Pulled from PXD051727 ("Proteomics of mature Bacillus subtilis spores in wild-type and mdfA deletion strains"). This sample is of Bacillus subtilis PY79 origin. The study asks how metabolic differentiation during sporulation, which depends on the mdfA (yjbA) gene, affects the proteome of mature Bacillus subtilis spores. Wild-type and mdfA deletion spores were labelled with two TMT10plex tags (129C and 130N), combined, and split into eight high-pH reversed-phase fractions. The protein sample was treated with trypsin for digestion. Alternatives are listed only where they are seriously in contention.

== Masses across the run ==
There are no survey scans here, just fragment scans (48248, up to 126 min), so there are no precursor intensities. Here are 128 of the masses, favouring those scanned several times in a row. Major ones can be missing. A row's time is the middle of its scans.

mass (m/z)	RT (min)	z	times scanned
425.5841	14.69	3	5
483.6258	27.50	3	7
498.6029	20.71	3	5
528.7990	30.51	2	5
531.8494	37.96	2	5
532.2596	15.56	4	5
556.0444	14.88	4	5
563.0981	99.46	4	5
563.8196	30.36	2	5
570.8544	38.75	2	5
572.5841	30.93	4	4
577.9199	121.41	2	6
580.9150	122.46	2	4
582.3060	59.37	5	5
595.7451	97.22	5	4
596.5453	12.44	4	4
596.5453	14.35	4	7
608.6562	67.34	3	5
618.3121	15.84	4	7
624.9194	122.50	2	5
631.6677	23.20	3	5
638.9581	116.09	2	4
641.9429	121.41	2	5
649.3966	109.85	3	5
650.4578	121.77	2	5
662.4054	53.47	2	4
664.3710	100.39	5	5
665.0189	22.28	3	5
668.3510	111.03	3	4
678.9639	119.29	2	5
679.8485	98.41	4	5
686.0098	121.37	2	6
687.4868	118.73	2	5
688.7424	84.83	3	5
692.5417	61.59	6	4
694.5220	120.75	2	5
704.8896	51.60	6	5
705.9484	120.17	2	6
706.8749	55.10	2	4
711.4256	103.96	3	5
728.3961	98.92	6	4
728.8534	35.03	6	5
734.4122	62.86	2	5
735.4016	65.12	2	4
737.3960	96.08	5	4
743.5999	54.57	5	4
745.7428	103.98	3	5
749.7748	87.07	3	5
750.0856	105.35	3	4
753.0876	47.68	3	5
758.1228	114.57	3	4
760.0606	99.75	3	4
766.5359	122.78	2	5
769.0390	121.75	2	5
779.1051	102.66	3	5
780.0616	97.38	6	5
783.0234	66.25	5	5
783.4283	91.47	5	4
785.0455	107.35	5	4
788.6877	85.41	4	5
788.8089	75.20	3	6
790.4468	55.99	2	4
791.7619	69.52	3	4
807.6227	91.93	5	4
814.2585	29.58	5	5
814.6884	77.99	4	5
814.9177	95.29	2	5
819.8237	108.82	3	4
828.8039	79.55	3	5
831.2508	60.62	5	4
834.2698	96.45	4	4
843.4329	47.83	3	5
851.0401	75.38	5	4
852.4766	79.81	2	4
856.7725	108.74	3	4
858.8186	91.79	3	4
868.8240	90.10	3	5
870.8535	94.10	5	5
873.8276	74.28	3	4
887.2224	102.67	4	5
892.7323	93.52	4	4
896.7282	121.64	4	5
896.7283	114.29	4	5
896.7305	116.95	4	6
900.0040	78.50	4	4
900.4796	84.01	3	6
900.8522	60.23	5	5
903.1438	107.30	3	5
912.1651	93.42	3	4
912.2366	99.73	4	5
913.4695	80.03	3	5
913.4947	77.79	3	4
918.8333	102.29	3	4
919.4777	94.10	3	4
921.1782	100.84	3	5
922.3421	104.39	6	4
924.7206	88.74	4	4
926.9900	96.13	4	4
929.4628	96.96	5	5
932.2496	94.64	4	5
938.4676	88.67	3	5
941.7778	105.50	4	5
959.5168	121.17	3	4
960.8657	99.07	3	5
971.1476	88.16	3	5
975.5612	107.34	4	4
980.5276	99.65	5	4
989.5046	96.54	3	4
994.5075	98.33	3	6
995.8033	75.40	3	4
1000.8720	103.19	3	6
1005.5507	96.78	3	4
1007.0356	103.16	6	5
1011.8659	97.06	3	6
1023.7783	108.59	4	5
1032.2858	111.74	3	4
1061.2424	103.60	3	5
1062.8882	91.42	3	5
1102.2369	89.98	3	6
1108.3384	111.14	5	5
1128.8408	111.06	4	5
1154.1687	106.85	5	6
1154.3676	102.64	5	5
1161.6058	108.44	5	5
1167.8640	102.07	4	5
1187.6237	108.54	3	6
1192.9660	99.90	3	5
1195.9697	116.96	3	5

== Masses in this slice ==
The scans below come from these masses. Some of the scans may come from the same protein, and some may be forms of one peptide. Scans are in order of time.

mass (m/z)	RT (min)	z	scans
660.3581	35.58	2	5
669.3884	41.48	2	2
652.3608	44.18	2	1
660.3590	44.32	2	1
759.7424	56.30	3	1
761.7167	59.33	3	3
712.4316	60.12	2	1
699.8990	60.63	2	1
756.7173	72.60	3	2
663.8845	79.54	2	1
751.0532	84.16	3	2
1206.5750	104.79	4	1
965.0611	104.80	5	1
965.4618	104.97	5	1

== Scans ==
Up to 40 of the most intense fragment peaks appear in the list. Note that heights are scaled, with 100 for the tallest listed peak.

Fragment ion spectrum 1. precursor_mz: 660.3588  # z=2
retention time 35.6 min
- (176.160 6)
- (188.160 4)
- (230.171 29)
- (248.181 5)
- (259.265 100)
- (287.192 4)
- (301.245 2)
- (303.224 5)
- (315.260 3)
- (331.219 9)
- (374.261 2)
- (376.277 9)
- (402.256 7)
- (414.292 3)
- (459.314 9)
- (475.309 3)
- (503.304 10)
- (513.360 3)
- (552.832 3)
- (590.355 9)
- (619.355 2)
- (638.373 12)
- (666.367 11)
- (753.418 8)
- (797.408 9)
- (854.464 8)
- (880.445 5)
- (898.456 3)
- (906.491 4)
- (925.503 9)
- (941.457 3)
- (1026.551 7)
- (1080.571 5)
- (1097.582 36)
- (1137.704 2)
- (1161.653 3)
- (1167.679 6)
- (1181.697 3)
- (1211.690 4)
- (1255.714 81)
Annotated peaks: 230.17 is intact tag, 638.37 is a4, 666.37 is b4, 503.30 is b3, 590.36 is y3-CH4SO, 376.28 is y1, 331.22 is b1, 459.31 is y2-CH4SO, 797.41 is b5, 925.50 is y6-CH4SO, 854.46 is y5-CH4SO, 753.42 is y4-CH4SO, 402.26 is b2, 303.22 is a1, 880.45 is b6-CH4SO, 475.31 is a3, 374.26 is a2
Possible identities:
  [TMT6plex]-TATYMM[Oxidation]K[TMT6plex], good, 85%
From: Spore coat protein F-like protein YhcQ (yhcQ, P54601)

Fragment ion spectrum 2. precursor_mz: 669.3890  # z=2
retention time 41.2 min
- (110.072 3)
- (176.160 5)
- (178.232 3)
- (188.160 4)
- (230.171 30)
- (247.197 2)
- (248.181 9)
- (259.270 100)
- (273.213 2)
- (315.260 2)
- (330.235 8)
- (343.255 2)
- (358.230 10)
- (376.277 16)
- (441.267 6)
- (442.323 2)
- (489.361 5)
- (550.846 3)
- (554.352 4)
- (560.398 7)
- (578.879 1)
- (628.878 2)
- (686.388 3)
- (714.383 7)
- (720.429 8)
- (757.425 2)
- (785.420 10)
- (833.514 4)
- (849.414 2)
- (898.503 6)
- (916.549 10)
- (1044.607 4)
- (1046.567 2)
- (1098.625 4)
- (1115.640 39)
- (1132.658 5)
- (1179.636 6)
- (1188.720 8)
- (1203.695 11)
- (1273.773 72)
Annotated peaks: 230.17 is intact tag, 376.28 is y1, 358.23 is b1, 916.55 is y6-CH4SO, 785.42 is b5-CH4SO, 720.43 is y4, 330.24 is a1, 560.40 is y3, 714.38 is b4-CH4SO, 898.50 is b6-CH4SO, 441.27 is b2-CH4SO, 489.36 is y2, 833.51 is y5, 554.35 is b3-CH4SO, 849.41 is b5
Possible identities:
  [TMT6plex]-QM[Oxidation]LC[Carbamidomethyl]AIK[TMT6plex], good, 90%
From: Spore coat protein F-like protein YhcQ (yhcQ, P54601)

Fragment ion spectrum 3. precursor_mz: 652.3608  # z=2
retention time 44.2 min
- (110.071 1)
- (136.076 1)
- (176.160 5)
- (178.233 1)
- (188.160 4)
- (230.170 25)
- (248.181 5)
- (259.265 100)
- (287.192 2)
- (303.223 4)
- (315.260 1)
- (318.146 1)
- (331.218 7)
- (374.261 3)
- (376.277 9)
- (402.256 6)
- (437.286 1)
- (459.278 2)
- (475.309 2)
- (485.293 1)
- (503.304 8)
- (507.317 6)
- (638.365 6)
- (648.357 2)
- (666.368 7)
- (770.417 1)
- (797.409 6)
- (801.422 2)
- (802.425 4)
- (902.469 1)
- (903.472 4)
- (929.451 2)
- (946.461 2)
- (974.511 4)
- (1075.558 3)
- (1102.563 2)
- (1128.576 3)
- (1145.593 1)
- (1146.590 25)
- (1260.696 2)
Against scan 1, this peptide measures about 16.00 Da lighter. Shared peaks include scan 1's b1, b2, b3, b4, b5 and y1.
Annotated peaks: 230.17 is intact tag, 376.28 is y1, 503.30 is b3, 331.22 is b1, 666.37 is b4, 638.37 is y3, 507.32 is y2, 402.26 is b2, 797.41 is b5, 303.22 is a1, 374.26 is a2, 801.42 is y4, 475.31 is a3, 648.36 is b4-H2O, 485.29 is b3-H2O, 902.47 is y5, 136.08 is immonium Y
Possible identities:
  [TMT6plex]-TATYMMK[TMT6plex], firm, 99%
From: Spore coat protein F-like protein YhcQ (yhcQ, P54601)

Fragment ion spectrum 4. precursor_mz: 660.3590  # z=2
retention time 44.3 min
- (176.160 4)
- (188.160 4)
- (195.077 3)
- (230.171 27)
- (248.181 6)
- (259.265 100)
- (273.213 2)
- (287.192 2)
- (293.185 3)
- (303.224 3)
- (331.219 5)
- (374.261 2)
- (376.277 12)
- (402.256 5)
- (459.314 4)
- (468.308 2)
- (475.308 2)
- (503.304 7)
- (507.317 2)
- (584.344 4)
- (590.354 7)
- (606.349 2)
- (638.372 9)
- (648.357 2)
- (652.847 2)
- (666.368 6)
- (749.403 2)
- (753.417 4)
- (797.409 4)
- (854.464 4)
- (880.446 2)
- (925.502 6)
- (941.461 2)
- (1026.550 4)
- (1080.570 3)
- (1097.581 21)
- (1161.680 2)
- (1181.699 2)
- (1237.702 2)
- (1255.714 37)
The same precursor as scan 1, but 9 min later. A modification may sit on another residue here, which would move the fragments between the two sites. Recurring here: that scan's b1, b2, b3, b4 and y1.
Annotated peaks: 230.17 is intact tag, 376.28 is y1, 638.37 is a4, 590.35 is y3-CH4SO, 503.30 is b3, 666.37 is b4, 925.50 is y6-CH4SO, 331.22 is b1, 402.26 is b2, 753.42 is y4-CH4SO, 854.46 is y5-CH4SO, 303.22 is a1, 475.31 is a3, 749.40 is b5-CH4SO, 648.36 is b4-H2O, 374.26 is a2, 880.45 is b6-CH4SO, 507.32 is y2
Possible identities:
  [TMT6plex]-TATYM[Oxidation]MK[TMT6plex], fair, 65%
  [TMT6plex]-TATYMM[Oxidation]K[TMT6plex], speculative, 25%
Same sequence; the site is what is uncertain.
From: Spore coat protein F-like protein YhcQ (yhcQ, P54601)

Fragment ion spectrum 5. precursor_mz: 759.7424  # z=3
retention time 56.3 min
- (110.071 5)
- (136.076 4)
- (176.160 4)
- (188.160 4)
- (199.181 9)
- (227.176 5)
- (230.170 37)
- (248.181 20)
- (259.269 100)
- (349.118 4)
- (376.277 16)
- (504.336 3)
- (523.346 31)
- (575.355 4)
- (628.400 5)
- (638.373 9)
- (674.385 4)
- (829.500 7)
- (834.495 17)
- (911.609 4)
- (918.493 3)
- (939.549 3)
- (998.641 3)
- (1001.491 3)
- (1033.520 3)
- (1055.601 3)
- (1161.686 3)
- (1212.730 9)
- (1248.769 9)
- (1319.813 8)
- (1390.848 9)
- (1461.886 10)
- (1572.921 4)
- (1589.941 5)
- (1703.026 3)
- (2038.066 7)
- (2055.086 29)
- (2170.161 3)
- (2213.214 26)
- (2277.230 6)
Annotated peaks: 230.17 is intact tag, 2277.23 is precursor, 575.36 is y5, 911.61 is b4, 918.49 is y8, 998.64 is b5, 1033.52 is y9
Possible identities:
  [TMT6plex]-K[TMT6plex]PVQSMN[Deamidated]DIDDSIISR, fair, 70%
  [TMT6plex]-K[TMT6plex]PVQSMNDIDDSIISR with an M+1 precursor, speculative, 5%
Deamidation and a 13C precursor both add about 1 Da.
From: Spore coat protein F-like protein YhcQ (yhcQ, P54601), if the peptide is right

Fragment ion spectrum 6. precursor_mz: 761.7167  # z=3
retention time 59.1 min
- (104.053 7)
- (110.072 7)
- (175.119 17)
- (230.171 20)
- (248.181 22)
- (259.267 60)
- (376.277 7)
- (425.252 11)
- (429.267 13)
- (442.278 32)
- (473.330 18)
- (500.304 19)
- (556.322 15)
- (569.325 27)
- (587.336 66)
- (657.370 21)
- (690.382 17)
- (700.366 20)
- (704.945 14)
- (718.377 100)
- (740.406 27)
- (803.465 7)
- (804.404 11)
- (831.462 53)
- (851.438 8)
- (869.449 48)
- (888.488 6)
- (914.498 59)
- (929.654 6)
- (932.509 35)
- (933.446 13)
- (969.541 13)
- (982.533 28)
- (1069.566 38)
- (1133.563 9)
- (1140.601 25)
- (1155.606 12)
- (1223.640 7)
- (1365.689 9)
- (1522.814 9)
Annotated peaks: 718.38 is b5, 587.34 is b4, 914.50 is b7-H2O, 831.46 is b6, 869.45 is y8-CH4SO, 1069.57 is y10-CH4SO, 932.51 is b7, 442.28 is y4, 982.53 is y9-CH4SO, 740.41 is y7-CH4SO, 569.33 is b4-H2O, 1140.60 is y11-CH4SO, 657.37 is y6, 700.37 is b5-H2O, 230.17 is intact tag, 500.30 is b3, 690.38 is a5, 175.12 is y1, 556.32 is y5, 429.27 is b2, 933.45 is y8, 425.25 is y4-NH3, 804.40 is y7, 1133.56 is y10, 104.05 is immonium M, 803.47 is a6
Possible identities:
  [TMT6plex]-AQASMLTM[Oxidation]ASLEM[Oxidation]TNPAVR, firm, 99%
From: Spore coat protein F-like protein YhcQ (yhcQ, P54601)

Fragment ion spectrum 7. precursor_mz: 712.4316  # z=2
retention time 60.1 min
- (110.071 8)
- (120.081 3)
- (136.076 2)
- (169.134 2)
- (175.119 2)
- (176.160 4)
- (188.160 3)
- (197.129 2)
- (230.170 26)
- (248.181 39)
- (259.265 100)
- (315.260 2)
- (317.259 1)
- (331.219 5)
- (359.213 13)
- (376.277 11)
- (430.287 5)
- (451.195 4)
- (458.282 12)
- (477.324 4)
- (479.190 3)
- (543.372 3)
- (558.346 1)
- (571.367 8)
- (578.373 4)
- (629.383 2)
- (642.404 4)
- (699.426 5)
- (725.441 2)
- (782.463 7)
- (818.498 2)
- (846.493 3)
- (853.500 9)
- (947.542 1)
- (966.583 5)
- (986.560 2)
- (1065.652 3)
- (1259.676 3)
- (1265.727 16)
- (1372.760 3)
Annotated peaks: 230.17 is intact tag, 359.21 is b1, 458.28 is b2, 376.28 is y1, 853.50 is y6, 571.37 is b3, 782.46 is y5, 699.43 is b5, 331.22 is a1, 966.58 is y7, 430.29 is a2, 642.40 is b4, 578.37 is y3, 477.32 is y2, 120.08 is immonium F, 1065.65 is y8, 846.49 is b6, 543.37 is a3, 725.44 is y4, 818.50 is a6, 947.54 is b7
Possible identities:
  [TMT6plex]-EVIAGFTTK[TMT6plex], firm, 99%
From: Purine nucleoside phosphorylase YlmD (ylmD, O31726)

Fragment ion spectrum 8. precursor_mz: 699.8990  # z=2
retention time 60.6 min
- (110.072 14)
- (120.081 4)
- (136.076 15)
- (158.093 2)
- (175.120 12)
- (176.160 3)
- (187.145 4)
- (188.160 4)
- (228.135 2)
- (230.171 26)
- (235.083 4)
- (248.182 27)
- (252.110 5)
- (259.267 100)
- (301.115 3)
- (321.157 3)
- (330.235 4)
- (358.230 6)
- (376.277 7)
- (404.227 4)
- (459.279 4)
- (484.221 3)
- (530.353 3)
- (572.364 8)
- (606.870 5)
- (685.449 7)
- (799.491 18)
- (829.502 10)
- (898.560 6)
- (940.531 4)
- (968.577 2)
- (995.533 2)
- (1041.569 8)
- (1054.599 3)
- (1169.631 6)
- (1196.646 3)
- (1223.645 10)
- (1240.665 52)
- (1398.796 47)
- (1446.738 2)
Annotated peaks: 1398.80 is precursor, 230.17 is intact tag, 799.49 is b5, 136.08 is immonium Y, 175.12 is y1, 1041.57 is y8, 572.36 is b3, 685.45 is b4, 898.56 is b6, 358.23 is b1, 459.28 is b2, 330.24 is a1, 940.53 is y7, 321.16 is y2-NH3, 484.22 is y3-NH3, 158.09 is y1-NH3
Possible identities:
  [TMT6plex]-QTLLNVYYR, firm, 99%
From: Probable metallophosphoesterase YsnB (ysnB, P94559)

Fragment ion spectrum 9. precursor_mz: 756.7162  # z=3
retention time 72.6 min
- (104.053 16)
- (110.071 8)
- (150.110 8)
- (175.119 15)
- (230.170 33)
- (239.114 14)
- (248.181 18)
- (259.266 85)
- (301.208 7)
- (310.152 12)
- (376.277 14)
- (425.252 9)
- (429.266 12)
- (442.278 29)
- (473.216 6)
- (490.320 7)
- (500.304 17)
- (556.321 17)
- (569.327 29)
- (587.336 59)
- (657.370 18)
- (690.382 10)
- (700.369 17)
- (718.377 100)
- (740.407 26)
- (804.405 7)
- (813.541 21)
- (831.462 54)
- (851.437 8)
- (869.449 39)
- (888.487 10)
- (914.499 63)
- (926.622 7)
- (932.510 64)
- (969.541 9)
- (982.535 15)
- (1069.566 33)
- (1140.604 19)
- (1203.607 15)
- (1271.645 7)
Annotated peaks: 718.38 is b5, 932.51 is b7, 914.50 is b7-H2O, 587.34 is b4, 831.46 is b6, 869.45 is y8-CH4SO, 230.17 is intact tag, 1069.57 is y10-CH4SO, 442.28 is y4, 569.33 is b4-H2O, 740.41 is y7-CH4SO, 1140.60 is y11-CH4SO, 657.37 is y6, 500.30 is b3, 556.32 is y5, 700.37 is b5-H2O, 104.05 is immonium M, 982.54 is y9-CH4SO, 1203.61 is b10-H2O, 175.12 is y1, 429.27 is b2, 690.38 is a5, 425.25 is y4-NH3, 301.21 is b1, 804.41 is y7, 1271.65 is y12-CH4SO
Possible identities:
  [TMT6plex]-AQASMLTMASLEM[Oxidation]TNPAVR with an M+1 precursor, firm, 99%
From: Spore coat protein F-like protein YhcQ (yhcQ, P54601)

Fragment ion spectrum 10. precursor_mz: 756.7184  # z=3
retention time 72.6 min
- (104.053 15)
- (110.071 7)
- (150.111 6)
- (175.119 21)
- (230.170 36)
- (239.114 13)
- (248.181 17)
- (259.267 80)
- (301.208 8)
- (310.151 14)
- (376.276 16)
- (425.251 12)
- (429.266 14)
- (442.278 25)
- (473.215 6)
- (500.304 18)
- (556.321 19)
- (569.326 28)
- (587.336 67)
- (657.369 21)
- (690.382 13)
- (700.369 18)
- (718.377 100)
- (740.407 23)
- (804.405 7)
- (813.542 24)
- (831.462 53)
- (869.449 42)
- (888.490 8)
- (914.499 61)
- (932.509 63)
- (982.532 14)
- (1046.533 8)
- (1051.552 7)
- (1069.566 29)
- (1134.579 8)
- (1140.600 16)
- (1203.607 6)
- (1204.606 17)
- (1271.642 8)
Annotated peaks: 718.38 is b5, 587.34 is b4, 932.51 is b7, 914.50 is b7-H2O, 831.46 is b6, 869.45 is y8-CH4SO, 230.17 is intact tag, 1069.57 is y10-CH4SO, 569.33 is b4-H2O, 442.28 is y4, 740.41 is y7-CH4SO, 175.12 is y1, 657.37 is y6, 556.32 is y5, 500.30 is b3, 700.37 is b5-H2O, 1204.61 is y11, 1140.60 is y11-CH4SO, 104.05 is immonium M, 982.53 is y9-CH4SO, 429.27 is b2, 690.38 is a5, 425.25 is y4-NH3, 1046.53 is y9, 1134.58 is b9, 301.21 is b1, 1271.64 is y12-CH4SO, 804.41 is y7, 1203.61 is b10-H2O
Possible identities:
  [TMT6plex]-AQASMLTMASLEM[Oxidation]TNPAVR with an M+1 precursor, firm, 99%
From: Spore coat protein F-like protein YhcQ (yhcQ, P54601)

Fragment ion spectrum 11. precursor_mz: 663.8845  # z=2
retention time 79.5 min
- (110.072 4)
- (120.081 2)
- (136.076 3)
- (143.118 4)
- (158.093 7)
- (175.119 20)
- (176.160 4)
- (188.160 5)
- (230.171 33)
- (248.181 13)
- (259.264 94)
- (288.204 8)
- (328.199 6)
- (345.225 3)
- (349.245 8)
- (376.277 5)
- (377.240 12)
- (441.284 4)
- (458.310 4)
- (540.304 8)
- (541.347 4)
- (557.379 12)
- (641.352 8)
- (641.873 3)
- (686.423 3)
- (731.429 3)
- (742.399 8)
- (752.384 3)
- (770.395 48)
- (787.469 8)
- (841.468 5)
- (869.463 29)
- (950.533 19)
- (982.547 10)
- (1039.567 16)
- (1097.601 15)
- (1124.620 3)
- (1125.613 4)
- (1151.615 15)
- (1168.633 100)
Annotated peaks: 770.40 is b4, 230.17 is intact tag, 869.46 is b5, 175.12 is y1, 950.53 is y8, 1039.57 is b7, 557.38 is y5, 377.24 is b1, 982.55 is b6, 540.30 is b2, 288.20 is y2, 641.35 is b3, 349.25 is a1, 787.47 is y7, 742.40 is a4, 158.09 is y1-NH3, 328.20 is y3-NH3, 841.47 is a5, 441.28 is y4-NH3, 458.31 is y4, 136.08 is immonium Y, 686.42 is y6, 345.23 is y3, 752.38 is b4-H2O, 120.08 is immonium F
Possible identities:
  [TMT6plex]-FYTEVLGLR, firm, 99%
From: Putative ring-cleaving dioxygenase MhqE (mhqE, O34543)

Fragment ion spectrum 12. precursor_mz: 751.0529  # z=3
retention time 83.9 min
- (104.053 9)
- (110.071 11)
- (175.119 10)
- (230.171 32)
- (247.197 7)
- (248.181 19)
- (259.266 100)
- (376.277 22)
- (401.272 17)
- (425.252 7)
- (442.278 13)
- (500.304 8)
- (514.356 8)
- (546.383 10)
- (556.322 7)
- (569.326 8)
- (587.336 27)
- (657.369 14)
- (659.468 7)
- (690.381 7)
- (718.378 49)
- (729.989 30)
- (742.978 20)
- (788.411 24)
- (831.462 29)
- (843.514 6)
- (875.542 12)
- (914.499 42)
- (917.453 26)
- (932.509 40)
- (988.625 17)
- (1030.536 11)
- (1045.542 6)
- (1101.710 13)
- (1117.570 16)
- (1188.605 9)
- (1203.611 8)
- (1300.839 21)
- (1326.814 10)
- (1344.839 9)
Relative to scan 6, the neutral mass is about 31.99 Da lighter. The peaks in common include that scan's b4, b5, b6, b7, y1, y4, y5 and y6.
Annotated peaks: 718.38 is b5, 914.50 is b7-H2O, 932.51 is b7, 230.17 is intact tag, 831.46 is b6, 587.34 is b4, 917.45 is y8, 788.41 is y7, 401.27 is a2, 1117.57 is y10, 657.37 is y6, 442.28 is y4, 1030.54 is y9, 175.12 is y1, 1188.61 is y11, 104.05 is immonium M, 569.33 is b4-H2O, 1203.61 is b10-H2O, 500.30 is b3, 425.25 is y4-NH3, 556.32 is y5, 690.38 is a5, 1045.54 is b8-H2O
Possible identities:
  [TMT6plex]-AQASMLTMASLEMTNPAVR, firm, 99%
From: Spore coat protein F-like protein YhcQ (yhcQ, P54601)

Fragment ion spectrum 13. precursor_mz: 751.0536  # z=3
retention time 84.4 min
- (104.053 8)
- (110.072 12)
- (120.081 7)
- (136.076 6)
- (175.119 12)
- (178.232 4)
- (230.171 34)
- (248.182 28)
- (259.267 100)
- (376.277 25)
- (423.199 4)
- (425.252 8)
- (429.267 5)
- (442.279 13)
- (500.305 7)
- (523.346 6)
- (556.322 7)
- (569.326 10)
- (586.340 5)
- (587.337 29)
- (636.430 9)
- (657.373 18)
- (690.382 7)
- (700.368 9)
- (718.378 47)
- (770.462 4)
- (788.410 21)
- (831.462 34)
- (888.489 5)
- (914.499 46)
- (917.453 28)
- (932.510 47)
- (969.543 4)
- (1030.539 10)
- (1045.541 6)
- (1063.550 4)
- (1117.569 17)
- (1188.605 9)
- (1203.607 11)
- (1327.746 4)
Same precursor as scan 12. Recurring here: that scan's y4, y5, y6, y7, y8, y9, y10 and y11.
Annotated peaks: 718.38 is b5, 932.51 is b7, 914.50 is b7-H2O, 230.17 is intact tag, 831.46 is b6, 587.34 is b4, 917.45 is y8, 788.41 is y7, 657.37 is y6, 1117.57 is y10, 442.28 is y4, 175.12 is y1, 1203.61 is b10-H2O, 569.33 is b4-H2O, 1030.54 is y9, 700.37 is b5-H2O, 1188.61 is y11, 425.25 is y4-NH3, 104.05 is immonium M, 556.32 is y5, 690.38 is a5, 500.31 is b3, 1045.54 is b8-H2O, 429.27 is b2, 1063.55 is b8
Possible identities:
  [TMT6plex]-AQASMLTMASLEMTNPAVR, firm, 99%
From: Spore coat protein F-like protein YhcQ (yhcQ, P54601)

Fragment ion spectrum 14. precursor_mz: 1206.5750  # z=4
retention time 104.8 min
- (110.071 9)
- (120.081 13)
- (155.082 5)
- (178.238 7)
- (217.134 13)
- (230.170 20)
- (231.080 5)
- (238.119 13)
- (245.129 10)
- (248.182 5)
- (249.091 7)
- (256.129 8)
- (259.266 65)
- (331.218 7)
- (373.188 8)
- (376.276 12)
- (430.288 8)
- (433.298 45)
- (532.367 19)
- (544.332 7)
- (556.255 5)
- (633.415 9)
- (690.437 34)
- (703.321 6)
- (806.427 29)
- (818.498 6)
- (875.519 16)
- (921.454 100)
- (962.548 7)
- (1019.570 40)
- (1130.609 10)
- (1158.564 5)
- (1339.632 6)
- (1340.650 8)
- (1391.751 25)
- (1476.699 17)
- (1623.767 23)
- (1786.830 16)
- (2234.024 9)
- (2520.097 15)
Annotated peaks: 921.45 is b6, 433.30 is y2, 1019.57 is y9, 690.44 is y5, 806.43 is b5, 1391.75 is y12, 1623.77 is b12, 230.17 is intact tag, 532.37 is y3, 1476.70 is b11, 1786.83 is b13, 875.52 is y7, 2520.10 is b20, 217.13 is int. FP-CO, 120.08 is immonium F, 238.12 is int. PGT-H2O, 376.28 is y1, 245.13 is int. FP, 1130.61 is y10-NH3, 110.07 is immonium H, 633.42 is y4, 430.29 is b2, 256.13 is int. PGT, 373.19 is int. PFQ, 331.22 is b1, 544.33 is b3, 962.55 is y8, 249.09 is int. M[Oxidation]T, 1339.63 is b10, 818.50 is y6, 703.32 is int. PGTYHF, 231.08 is int. M[Oxidation]T-H2O, 155.08 is int. PG, 556.26 is int. PGTYH, 1158.56 is b9-H2O
Possible identities:
  [TMT6plex]-TVNFDDPGTYHFYFGNQN[Deamidated]GDPGTIM[Oxidation]TFFPFQGSGQGTVGK[TMT6plex] with an M+2 precursor, tentative, 60%
  [TMT6plex]-TVNFDDPGTYHFYFGN[Deamidated]QNGDPGTIM[Oxidation]TFFPFQGSGQGTVGK[TMT6plex] with an M+2 precursor, speculative, 20%
  [TMT6plex]-TVNFDDPGTYHFYFGNQ[Deamidated]NGDPGTIM[Oxidation]TFFPFQGSGQGTVGK[TMT6plex] with an M+2 precursor, speculative, 5%
From: Putative ring-cleaving dioxygenase MhqE (mhqE, O34543)

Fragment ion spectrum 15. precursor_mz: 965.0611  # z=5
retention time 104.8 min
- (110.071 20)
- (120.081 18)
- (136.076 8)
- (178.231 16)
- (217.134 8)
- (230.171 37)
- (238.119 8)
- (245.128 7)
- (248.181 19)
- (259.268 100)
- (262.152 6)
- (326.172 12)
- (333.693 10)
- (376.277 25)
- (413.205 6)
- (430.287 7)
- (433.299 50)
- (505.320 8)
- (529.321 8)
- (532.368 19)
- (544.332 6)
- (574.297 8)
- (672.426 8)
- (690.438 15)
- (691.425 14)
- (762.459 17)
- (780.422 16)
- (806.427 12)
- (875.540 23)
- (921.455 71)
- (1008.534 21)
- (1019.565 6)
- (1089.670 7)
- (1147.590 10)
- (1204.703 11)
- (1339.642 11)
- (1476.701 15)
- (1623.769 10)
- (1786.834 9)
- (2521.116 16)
Annotated peaks: 921.46 is b6, 433.30 is y2, 230.17 is intact tag, 376.28 is y1, 110.07 is immonium H, 532.37 is y3, 120.08 is immonium F, 1476.70 is b11, 690.44 is y5, 806.43 is b5, 1339.64 is b10, 1623.77 is b12, 1786.83 is b13, 217.13 is int. FP-CO, 672.43 is y5-H2O, 136.08 is immonium Y, 245.13 is int. FP, 430.29 is b2, 544.33 is b3, 1019.57 is y9
Possible identities:
  [TMT6plex]-TVNFDDPGTYHFYFGNQNGDPGTIM[Oxidation]TFFPFQGSGQGTVGK[TMT6plex] with an M+1 precursor, tentative, 40%
  [TMT6plex]-TVNFDDPGTYHFYFGNQN[Deamidated]GDPGTIM[Oxidation]TFFPFQGSGQGTVGK[TMT6plex], speculative, 30%
  [TMT6plex]-TVNFDDPGTYHFYFGNQNGDP[Oxidation]GTIMTFFPFQGSGQGTVGK[TMT6plex] with an M+1 precursor, speculative, 5%
  [TMT6plex]-TVNFDDPGTYHFYFGN[Deamidated]QNGDPGTIM[Oxidation]TFFPFQGSGQGTVGK[TMT6plex], speculative, 5%
From: Putative ring-cleaving dioxygenase MhqE (mhqE, O34543)

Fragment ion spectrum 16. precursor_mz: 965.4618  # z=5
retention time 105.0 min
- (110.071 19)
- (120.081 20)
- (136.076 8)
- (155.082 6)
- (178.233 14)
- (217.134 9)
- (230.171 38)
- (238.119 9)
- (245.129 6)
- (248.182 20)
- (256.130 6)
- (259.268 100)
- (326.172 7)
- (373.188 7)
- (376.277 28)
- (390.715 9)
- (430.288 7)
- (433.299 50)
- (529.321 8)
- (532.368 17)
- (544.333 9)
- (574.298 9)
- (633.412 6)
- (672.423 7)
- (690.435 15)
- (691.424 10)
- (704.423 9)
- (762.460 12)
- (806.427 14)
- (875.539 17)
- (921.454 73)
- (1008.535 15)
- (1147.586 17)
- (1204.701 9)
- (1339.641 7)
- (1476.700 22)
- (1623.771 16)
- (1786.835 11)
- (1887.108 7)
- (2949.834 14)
Annotated peaks: 921.45 is b6, 433.30 is y2, 230.17 is intact tag, 376.28 is y1, 1476.70 is b11, 120.08 is immonium F, 110.07 is immonium H, 532.37 is y3, 1623.77 is b12, 690.44 is y5, 806.43 is b5, 1786.84 is b13, 544.33 is b3, 238.12 is int. PGT-H2O, 217.13 is int. FP-CO, 136.08 is immonium Y, 373.19 is int. PFQ, 430.29 is b2, 672.42 is y5-H2O, 1339.64 is b10, 155.08 is int. PG, 633.41 is y4, 256.13 is int. PGT, 245.13 is int. FP
Possible identities:
  [TMT6plex]-TVNFDDPGTYHFYFGNQN[Deamidated]GDPGTIM[Oxidation]TFFPFQGSGQGTVGK[TMT6plex] with an M+2 precursor, tentative, 40%
  [TMT6plex]-TVNFDDPGTYHFYFGNQNGDPGTIM[Oxidation]TFFPFQGSGQGTVGK[TMT6plex] with an M+3 precursor, speculative, 30%
  [TMT6plex]-TVNFDDPGTYHFYFGN[Deamidated]QNGDPGTIM[Oxidation]TFFPFQGSGQGTVGK[TMT6plex] with an M+2 precursor, speculative, 5%
  [TMT6plex]-TVNFDDPGTYHFYFGNQNGDP[Oxidation]GTIMTFFPFQGSGQGTVGK[TMT6plex] with an M+3 precursor, speculative, 5%
From: Putative ring-cleaving dioxygenase MhqE (mhqE, O34543)

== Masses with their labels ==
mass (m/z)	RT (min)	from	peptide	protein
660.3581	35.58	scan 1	[TMT6plex]-TATYMM[Oxidation]K[TMT6plex]	yhcQ
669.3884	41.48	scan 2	[TMT6plex]-QM[Oxidation]LC[Carbamidomethyl]AIK[TMT6plex]	yhcQ
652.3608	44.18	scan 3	[TMT6plex]-TATYMMK[TMT6plex]	yhcQ
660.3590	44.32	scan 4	[TMT6plex]-TATYM[Oxidation]MK[TMT6plex] (site uncertain)	yhcQ
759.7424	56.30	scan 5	[TMT6plex]-K[TMT6plex]PVQSMN[Deamidated]DIDDSIISR (uncertain)	yhcQ, if the peptide is right
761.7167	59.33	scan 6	[TMT6plex]-AQASMLTM[Oxidation]ASLEM[Oxidation]TNPAVR	yhcQ
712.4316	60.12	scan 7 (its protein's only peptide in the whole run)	[TMT6plex]-EVIAGFTTK[TMT6plex]	ylmD (rests on one peptide)
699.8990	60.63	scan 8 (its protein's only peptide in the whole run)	[TMT6plex]-QTLLNVYYR	ysnB (rests on one peptide)
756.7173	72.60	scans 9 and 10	[TMT6plex]-AQASMLTMASLEM[Oxidation]TNPAVR with an M+1 precursor	yhcQ
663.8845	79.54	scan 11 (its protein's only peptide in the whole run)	[TMT6plex]-FYTEVLGLR	mhqE (rests on one peptide)
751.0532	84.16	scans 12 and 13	[TMT6plex]-AQASMLTMASLEMTNPAVR	yhcQ
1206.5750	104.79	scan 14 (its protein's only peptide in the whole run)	[TMT6plex]-TVNFDDPGTYHFYFGNQN[Deamidated]GDPGTIM[Oxidation]TFFPFQGSGQGTVGK[TMT6plex] with an M+2 precursor (uncertain)	mhqE (rests on one peptide)
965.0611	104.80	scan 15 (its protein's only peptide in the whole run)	[TMT6plex]-TVNFDDPGTYHFYFGNQNGDPGTIM[Oxidation]TFFPFQGSGQGTVGK[TMT6plex] with an M+1 precursor (modification uncertain)	mhqE (rests on one peptide)
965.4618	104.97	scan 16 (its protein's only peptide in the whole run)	[TMT6plex]-TVNFDDPGTYHFYFGNQN[Deamidated]GDPGTIM[Oxidation]TFFPFQGSGQGTVGK[TMT6plex] with an M+2 precursor (modification uncertain)	mhqE (rests on one peptide)

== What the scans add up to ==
- Scans 1, 2, 3, 4, 6, 9, 10, 12 and 13: 3 peptides of Spore coat protein F-like protein YhcQ (yhcQ, P54601). These scans cover residues 90-96 and 128-153 of its 217 residues. Scan 5 may belong here too.
- Scans 11, 14, 15 and 16: 2 peptides of Putative ring-cleaving dioxygenase MhqE (mhqE, O34543). These scans cover residues 22-30 and 35-74 of its 303 residues.